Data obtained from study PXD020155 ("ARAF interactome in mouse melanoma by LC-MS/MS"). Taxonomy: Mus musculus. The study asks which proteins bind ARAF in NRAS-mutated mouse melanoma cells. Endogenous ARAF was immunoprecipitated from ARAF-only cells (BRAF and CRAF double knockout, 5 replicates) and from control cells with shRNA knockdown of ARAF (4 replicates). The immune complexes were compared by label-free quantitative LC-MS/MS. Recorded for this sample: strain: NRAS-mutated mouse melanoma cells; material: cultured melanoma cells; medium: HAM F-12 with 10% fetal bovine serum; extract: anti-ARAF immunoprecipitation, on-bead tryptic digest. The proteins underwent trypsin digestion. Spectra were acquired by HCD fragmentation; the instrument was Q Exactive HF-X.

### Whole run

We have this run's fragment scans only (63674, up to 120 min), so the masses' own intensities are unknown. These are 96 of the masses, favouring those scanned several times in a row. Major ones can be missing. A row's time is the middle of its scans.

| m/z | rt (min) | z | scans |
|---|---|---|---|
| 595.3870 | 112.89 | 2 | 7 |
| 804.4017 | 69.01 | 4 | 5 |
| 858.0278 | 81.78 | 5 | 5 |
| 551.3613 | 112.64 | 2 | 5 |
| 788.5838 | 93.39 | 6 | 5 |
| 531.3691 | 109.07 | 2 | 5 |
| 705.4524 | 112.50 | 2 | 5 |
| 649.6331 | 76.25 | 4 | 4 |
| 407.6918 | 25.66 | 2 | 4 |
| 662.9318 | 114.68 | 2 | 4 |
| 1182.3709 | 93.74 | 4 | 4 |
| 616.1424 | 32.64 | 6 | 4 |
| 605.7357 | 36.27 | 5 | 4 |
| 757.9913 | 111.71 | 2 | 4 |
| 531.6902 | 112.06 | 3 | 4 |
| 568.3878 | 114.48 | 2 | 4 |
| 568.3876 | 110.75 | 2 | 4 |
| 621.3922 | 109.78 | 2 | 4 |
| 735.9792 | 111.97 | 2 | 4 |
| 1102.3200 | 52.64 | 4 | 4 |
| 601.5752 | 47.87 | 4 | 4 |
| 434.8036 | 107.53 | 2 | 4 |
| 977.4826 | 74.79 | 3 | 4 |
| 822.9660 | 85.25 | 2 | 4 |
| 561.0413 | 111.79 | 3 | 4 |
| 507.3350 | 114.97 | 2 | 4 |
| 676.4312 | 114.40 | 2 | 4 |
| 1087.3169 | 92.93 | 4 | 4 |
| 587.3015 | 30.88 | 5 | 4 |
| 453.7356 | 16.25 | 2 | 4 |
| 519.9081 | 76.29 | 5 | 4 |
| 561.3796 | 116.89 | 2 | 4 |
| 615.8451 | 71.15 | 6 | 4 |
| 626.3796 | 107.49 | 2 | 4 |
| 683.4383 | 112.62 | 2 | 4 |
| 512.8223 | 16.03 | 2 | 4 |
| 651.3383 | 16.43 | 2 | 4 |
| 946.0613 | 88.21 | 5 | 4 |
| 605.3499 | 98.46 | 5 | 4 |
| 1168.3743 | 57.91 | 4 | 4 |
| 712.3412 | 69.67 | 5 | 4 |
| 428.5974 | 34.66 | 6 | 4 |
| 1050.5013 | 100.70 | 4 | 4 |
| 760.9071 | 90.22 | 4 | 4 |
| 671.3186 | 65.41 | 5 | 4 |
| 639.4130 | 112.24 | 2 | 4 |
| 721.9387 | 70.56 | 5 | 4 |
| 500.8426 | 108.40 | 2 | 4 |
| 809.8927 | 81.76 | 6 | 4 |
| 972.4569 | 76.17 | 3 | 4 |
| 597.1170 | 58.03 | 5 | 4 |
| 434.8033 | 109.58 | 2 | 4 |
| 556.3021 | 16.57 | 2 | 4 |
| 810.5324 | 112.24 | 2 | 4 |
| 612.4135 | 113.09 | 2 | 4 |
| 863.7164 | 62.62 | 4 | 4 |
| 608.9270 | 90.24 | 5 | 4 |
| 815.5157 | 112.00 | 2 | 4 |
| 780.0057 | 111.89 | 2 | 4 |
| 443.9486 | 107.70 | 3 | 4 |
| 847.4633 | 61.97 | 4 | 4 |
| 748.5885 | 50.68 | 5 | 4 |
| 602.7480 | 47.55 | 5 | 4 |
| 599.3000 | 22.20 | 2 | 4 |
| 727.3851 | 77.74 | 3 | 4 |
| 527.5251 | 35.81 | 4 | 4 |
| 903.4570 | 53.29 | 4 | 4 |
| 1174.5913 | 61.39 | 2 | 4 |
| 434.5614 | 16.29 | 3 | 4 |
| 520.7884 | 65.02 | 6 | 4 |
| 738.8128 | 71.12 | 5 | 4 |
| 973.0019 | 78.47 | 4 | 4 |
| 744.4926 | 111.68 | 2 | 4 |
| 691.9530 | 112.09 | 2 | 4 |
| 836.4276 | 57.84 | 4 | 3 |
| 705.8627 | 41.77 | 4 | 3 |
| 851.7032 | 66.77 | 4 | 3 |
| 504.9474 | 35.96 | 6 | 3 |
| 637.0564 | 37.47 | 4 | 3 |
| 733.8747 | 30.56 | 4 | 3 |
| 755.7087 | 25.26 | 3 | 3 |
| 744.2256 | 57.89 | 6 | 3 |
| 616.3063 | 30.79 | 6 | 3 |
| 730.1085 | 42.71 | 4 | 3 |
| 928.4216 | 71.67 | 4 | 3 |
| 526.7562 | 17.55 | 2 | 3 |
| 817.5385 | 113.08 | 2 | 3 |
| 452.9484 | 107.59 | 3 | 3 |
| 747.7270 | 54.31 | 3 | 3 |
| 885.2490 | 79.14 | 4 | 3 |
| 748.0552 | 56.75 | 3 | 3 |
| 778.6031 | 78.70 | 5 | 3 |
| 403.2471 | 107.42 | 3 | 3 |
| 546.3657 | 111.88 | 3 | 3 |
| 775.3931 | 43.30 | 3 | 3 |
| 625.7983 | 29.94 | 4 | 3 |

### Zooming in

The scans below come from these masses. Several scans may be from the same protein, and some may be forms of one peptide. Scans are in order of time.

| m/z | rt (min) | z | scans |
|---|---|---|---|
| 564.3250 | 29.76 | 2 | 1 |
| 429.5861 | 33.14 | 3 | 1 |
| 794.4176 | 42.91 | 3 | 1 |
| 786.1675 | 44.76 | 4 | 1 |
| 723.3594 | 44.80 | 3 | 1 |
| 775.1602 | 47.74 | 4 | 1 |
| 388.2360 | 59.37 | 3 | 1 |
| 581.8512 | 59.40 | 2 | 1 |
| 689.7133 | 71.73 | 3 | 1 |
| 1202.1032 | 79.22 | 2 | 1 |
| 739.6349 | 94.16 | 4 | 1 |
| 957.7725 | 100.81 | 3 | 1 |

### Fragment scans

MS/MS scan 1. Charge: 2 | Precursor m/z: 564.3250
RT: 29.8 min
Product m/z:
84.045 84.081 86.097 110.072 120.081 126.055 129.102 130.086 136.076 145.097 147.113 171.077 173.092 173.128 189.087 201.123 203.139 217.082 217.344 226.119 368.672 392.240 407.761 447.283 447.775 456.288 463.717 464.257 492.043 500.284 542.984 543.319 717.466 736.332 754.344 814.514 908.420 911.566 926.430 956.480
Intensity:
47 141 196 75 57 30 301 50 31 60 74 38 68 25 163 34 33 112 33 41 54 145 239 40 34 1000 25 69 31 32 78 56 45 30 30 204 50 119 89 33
Interpreted peaks: y1 +K 147.113, y6 717.466, y7 +P 814.514, y7(2+) 407.761, y8 +P 911.566, y8(2+) 456.288, b2 +SE 217.082, y1-18 129.102, y1-17 130.086, y8-18(2+) 447.283, y8-17(2+) 447.775, a2 189.087, immonium E-18 84.045, immonium K-17 84.081, immonium L/I 86.097
Candidate: SEPPLLRTSK (90%)

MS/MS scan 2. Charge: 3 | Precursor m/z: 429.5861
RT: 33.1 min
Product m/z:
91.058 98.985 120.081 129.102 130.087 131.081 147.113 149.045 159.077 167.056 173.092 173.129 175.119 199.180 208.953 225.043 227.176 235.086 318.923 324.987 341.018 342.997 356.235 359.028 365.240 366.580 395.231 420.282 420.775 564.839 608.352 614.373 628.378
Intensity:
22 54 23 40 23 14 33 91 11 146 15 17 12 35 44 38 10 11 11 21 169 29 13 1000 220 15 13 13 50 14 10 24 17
Interpreted peaks: y1 +K 147.113, y10(2+) 564.839, y11(2+) +S 608.352, b2 +AS 159.077, y1-18 129.102, y1-17 130.087, y6-17(2+) 356.235, a2 131.081
Candidate: ASSIEARQAILK (90%)

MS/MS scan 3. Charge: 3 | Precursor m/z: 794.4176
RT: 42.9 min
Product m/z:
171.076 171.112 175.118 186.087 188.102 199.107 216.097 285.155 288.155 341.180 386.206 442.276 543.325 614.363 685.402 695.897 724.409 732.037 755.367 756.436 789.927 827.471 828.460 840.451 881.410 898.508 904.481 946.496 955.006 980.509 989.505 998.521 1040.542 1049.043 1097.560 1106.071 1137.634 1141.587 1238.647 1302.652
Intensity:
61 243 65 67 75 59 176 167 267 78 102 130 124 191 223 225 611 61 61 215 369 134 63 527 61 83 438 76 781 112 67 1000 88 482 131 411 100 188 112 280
Interpreted peaks: y1 +R 175.118, y4 +PAV 442.276, y5 +T 543.325, y6 +A 614.363, y7 +A 685.402, y8 +A 756.436, y9 +A 827.471, y10 +A 898.508, y13 +PAA 1137.634, y15(2+) +PR 695.897, y16(2+) +G 724.409, y17(2+) +M 789.927, y18(2+) +T 840.451, y19(2+) +Q 904.481, y20(2+) +T 955.006, y21(2+) +S 998.521, y22(2+) +T 1049.043, y23(2+) +N 1106.071, y24(2+) +A 1141.587, b2 +VA 171.112, b3 +N 285.155, b4 +T 386.206, y20-17(2+) 946.496, y23-17(2+) 1097.560, int(AN) 186.087, int(NT-28) 188.102, int(TP) 199.107, int(NT) 216.097, int(AATP) 341.180
Candidate: VANTSTQTMGPRPAAAAAAATPAVR (99%)

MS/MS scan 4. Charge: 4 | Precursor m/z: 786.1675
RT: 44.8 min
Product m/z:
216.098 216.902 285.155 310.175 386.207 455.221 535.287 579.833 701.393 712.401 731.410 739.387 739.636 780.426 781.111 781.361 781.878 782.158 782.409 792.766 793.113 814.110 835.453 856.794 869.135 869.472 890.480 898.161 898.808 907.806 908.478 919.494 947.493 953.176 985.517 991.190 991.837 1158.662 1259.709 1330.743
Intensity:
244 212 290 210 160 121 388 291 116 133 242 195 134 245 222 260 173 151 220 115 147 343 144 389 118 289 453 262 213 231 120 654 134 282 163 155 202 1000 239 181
Interpreted peaks: y2 +YK 310.175, y4 +PQ 535.287, y10 1158.662, y10(2+) 579.833, y11 +T 1259.709, y12 +A 1330.743, y13(2+) +A 701.393, y21(3+) 712.401, y22(3+) +G 731.410, y23(3+) +M[Oxidation] 780.426, y24(3+) +T 814.110, y25(3+) +Q 856.794, y26(3+) +T 890.480, y27(3+) +S 919.494, y28(3+) +T 953.176, y29(3+) +N 991.190, b3 +VAN 285.155, b4 +T 386.207, b5-18 455.221, int(NT) 216.098
Candidate: VANTSTQTM[Oxidation]GPR[Dimethyl]PAAAAAAATPAVRTVPQYK (55%); else VANTSTQTMGP[Oxidation]R[Dimethyl]PAAAAAAATPAVRTVPQYK (10%); else VANTSTQTMGPR[Dimethyl]P[Oxidation]AAAAAAATPAVRTVPQYK (10%)
These differ only in where the modification sits.

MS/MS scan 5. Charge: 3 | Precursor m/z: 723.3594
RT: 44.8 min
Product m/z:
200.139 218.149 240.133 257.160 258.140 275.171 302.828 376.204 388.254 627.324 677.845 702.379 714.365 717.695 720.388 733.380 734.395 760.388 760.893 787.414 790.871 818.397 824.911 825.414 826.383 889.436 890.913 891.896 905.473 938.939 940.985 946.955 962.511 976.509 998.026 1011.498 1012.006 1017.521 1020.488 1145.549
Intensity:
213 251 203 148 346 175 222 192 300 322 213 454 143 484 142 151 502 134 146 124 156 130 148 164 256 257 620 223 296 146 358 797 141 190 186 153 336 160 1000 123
Interpreted peaks: y2 +QK 275.171, y3 +L 388.254, y13(2+) 760.388, y14(2+) +E 824.911, y15(2+) +E 889.436, y16(2+) +D 946.955, y17(2+) +F 1020.488, b13(2+) 790.871, b14(2+) +A 826.383, b15(2+) +E 890.913, b17(2+) +LQ 1011.498, y2-18 257.160, y2-17 258.140, y11-18(2+) 627.324, y12-18(2+) 677.845, b16-17(2+) 938.939, precursor-17(3+) 717.695, y13(2+) 13C 760.893, y14(2+) 13C 825.414, b17(2+) 13C 1012.006
Candidate: KFDEEFTARQEAQAELQK (99%)

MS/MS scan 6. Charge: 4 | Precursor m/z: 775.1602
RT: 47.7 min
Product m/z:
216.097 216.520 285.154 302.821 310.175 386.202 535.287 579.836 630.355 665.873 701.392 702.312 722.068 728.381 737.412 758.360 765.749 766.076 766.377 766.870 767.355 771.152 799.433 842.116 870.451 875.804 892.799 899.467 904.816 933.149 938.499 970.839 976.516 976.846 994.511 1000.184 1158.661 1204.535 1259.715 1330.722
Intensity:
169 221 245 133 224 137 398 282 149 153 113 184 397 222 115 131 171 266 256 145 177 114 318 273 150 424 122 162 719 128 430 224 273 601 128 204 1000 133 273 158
Relative to scan 3, this peptide measures about 716.38 Da heavier. The peaks in common include scan 3's b3 and b4. Shifted by that mass: that scan's y4 to 1158.661 (y10 here), y5 to 1259.715 (y11 here), y6 to 1330.722 (y12 here).
Interpreted peaks: y2 +YK 310.175, y4 +PQ 535.287, y10 1158.661, y10(2+) 579.836, y11 +T 1259.715, y11(2+) 630.355, y12 +A 1330.722, y12(2+) 665.873, y13(2+) +A 701.392, y22(3+) 722.068, y23(3+) +M 765.749, y24(3+) +T 799.433, y25(3+) +Q 842.116, y26(3+) +T 875.804, y27(3+) +S 904.816, y28(3+) +T 938.499, y29(3+) +N 976.516, y30(3+) +A 1000.184, b3 +VAN 285.154, b4 +T 386.202, int(NT) 216.097, y29(3+) 13C 976.846
Candidate: VANTSTQTMGPRPAAAAAAATPAVRTVPQYK (99%)

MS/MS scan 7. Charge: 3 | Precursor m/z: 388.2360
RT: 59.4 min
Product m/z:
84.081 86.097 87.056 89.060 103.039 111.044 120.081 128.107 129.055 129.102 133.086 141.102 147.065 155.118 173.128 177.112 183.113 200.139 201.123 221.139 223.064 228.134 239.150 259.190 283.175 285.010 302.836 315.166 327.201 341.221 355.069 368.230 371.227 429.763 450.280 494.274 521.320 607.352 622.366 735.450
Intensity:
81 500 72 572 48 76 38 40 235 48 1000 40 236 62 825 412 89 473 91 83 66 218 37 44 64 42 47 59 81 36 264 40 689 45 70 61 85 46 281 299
Interpreted peaks: y3 +FRK 450.280, y4 +A 521.320, y5 +T 622.366, y6 +L 735.450, y6(2+) 368.230, b2 +SL 201.123, b3 +N 315.166, y1-18 129.102, b2-18 183.113, a2 173.128, int(LNI) 341.221, immonium K-17 84.081, immonium L/I 86.097, immonium N 87.056, immonium F 120.081
Candidate: SLNILTAFRK (99%)

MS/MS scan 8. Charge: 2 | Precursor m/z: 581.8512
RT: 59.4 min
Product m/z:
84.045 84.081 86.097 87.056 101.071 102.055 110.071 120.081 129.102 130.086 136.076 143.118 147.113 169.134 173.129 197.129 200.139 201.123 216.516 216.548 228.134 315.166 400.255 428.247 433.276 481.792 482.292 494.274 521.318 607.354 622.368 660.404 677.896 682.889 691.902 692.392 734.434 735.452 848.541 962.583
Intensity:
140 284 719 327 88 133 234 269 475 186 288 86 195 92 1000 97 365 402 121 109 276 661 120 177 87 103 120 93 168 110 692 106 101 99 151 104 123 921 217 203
The same neutral mass as scan 7, in a different charge state and at about the same time. Shared peaks include that scan's b2, b3, y4, y5 and y6.
Interpreted peaks: y1 +K 147.113, y4 +AFR 521.318, y5 +T 622.368, y6 +L 735.452, y7 +I 848.541, y8 +N 962.583, y8(2+) 481.792, b2 +SL 201.123, b3 +N 315.166, b4 +I 428.247, y1-18 129.102, y1-17 130.086, a2 173.129, a4 400.255, int(LN-28) 200.139, int(LN) 228.134, immonium K-17 84.081, immonium L/I 86.097, immonium N 87.056, immonium F 120.081, y8(2+) 13C 482.292
Candidate: SLNILTAFRK (99%)

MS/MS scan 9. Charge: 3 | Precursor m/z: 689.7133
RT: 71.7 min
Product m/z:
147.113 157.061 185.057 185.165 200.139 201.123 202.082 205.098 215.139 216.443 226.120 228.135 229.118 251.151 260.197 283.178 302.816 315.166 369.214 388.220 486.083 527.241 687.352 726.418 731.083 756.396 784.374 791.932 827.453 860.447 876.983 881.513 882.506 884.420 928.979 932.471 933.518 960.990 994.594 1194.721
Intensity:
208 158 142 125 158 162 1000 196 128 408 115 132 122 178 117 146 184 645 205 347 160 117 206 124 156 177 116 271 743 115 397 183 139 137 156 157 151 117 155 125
Interpreted peaks: y1 +K 147.113, y2 +I 260.197, y7 881.513, y8 +L 994.594, y10 +SI 1194.721, y12(2+) +EQ 726.418, y13(2+) +M 791.932, y14(2+) +A 827.453, y15(2+) +V 876.983, y16(2+) +L 933.518, b2 +SN 202.082, b3 +L 315.166, b2-17 185.057, int(NL-28) 200.139, int(SI) 201.123, int(NL) 228.135, int(LH) 251.151
Candidate: SNLVAMEQSILHLEKNIK (99%)

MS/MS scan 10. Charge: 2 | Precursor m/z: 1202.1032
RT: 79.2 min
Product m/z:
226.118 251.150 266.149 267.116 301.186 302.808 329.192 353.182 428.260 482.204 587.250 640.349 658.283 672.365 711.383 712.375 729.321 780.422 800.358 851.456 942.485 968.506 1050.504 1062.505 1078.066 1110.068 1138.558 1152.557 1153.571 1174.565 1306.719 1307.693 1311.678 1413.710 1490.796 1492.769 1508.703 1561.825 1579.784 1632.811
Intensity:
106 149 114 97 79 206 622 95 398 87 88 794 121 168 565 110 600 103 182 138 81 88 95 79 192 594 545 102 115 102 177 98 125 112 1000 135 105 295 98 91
Interpreted peaks: y3 +PGR 329.192, y4 +V 428.260, y6 +PD 640.349, y7 +A 711.383, y10 +SAV 968.506, y13 +PLQ 1306.719, y15 +PS 1490.796, y16 +A 1561.825, y23(2+) 1110.068, y18-18(2+) 851.456, y23-64(2+) 1078.066, int(APP) 266.149, int(PPAS) 353.182, int(PPASM[Oxidation]S) 587.250
Candidate: [Acetyl]-AAPPASM[Oxidation]SAAPSPLQSAVAPDVPGR (90%)

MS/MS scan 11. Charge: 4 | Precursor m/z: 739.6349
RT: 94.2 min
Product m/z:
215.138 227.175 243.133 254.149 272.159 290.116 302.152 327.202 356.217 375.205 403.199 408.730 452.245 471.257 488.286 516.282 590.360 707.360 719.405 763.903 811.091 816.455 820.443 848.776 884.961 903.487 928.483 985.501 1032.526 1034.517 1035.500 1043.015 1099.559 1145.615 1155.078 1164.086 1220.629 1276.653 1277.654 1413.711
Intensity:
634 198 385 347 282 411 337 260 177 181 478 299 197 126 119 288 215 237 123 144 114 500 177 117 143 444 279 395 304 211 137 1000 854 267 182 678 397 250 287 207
Interpreted peaks: y5 590.360, y6 +E 719.405, y7 +P 816.455, y7(2+) 408.730, y8 +S 903.487, y8(2+) 452.245, y9 +E 1032.526, y10 +L 1145.615, y11 +M 1276.653, y12 +H 1413.711, y12(2+) 707.360, y13(2+) +L 763.903, y14(2+) +L 820.443, y15(2+) +E 884.961, y16(2+) +S 928.483, y17(2+) +N 985.501, y18(2+) +D 1043.015, y19(2+) +I 1099.559, y20(2+) +E 1164.086, y21(2+) +L 1220.629, b2 +IT 215.138, b3 +G 272.159, b4 +M 403.199, b5 +L 516.282, y20-18(2+) 1155.078, b3-18 254.149, a4 375.205, a5 488.286, int(LL) 227.175, int(LE) 243.133, int(TGM) 290.116, int(GML) 302.152, int(LLE) 356.217, y11 13C 1277.654
Candidate: ITGMLLEIDNSELLHMLESPESLRSK (99%)

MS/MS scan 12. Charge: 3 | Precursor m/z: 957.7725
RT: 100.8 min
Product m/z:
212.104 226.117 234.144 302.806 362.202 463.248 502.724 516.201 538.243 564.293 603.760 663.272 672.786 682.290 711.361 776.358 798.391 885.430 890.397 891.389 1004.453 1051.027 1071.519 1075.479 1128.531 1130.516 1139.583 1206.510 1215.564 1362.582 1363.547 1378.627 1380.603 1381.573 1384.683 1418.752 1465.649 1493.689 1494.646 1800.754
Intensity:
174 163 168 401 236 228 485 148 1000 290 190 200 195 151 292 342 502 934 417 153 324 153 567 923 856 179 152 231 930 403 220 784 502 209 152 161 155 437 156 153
Interpreted peaks: y2 +SK 234.144, y4 +GA 362.202, y5 +T 463.248, y6 +T 564.293, y7 +F 711.361, y8 +S 798.391, y9 +S 885.430, y10 +W 1071.519, y11 +G 1128.531, y12 +S 1215.564, y13 +Y 1378.627, b4 516.201, b5 +F 663.272, b6 +L 776.358, b7 +N 890.397, b8 +N 1004.453, b8(2+) 502.724, b9 +A 1075.479, b9(2+) 538.243, b10 +M 1206.510, b10(2+) 603.760, b12 +SS 1380.603, b13 +L 1493.689, b16 +YSG 1800.754, b12-18 1362.582, b12-17 1363.547, b12-17(2+) 682.290
Candidate: REDDFLNNAMSSLYSGWSSFTTGASK (99%)

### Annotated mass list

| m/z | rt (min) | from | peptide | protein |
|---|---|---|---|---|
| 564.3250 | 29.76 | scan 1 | SEPPLLRTSK | Uckl1 |
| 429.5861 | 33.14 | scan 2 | ASSIEARQAILK | Erp29 |
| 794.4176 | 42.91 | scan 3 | VANTSTQTMGPRPAAAAAAATPAVR | Pabpc1 |
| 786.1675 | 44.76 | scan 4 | VANTSTQTM[Oxidation]GPR[Dimethyl]PAAAAAAATPAVRTVPQYK (uncertain) | Pabpc1, if the peptide is right |
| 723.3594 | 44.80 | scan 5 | KFDEEFTARQEAQAELQK | Diaph2 |
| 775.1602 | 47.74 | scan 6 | VANTSTQTMGPRPAAAAAAATPAVRTVPQYK | Pabpc1 |
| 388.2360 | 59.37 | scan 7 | SLNILTAFRK | Erp29 |
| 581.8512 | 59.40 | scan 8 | SLNILTAFRK | Erp29 |
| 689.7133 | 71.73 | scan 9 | SNLVAMEQSILHLEKNIK | Diaph2 |
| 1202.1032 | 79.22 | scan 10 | [Acetyl]-AAPPASM[Oxidation]SAAPSPLQSAVAPDVPGR | Uckl1 |
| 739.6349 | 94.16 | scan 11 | ITGMLLEIDNSELLHMLESPESLRSK | Pabpc1 |
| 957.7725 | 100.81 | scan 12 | REDDFLNNAMSSLYSGWSSFTTGASK | Arfgap1 |

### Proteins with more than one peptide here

- Scans 1 and 10: 2 peptides of Uridine-cytidine kinase-like 1 (Uckl1, Q91YL3). These scans cover residues 2-26 and 67-76 of its 548 residues.
- Scans 2, 7 and 8: 2 peptides of Endoplasmic reticulum resident protein 29 (Erp29, P57759). These scans cover residues 173-184 and 245-254 of its 262 residues.
- Scans 3, 6 and 11: 3 peptides of Polyadenylate-binding protein 1 (Pabpc1, P29341). These scans cover residues 482-512 and 581-606 of its 636 residues. Scan 4 may belong here too.
- Scans 5 and 9: 2 peptides of Protein diaphanous homolog 2 (Diaph2, O70566). These scans cover residues 502-519 and 911-928 of its 1098 residues.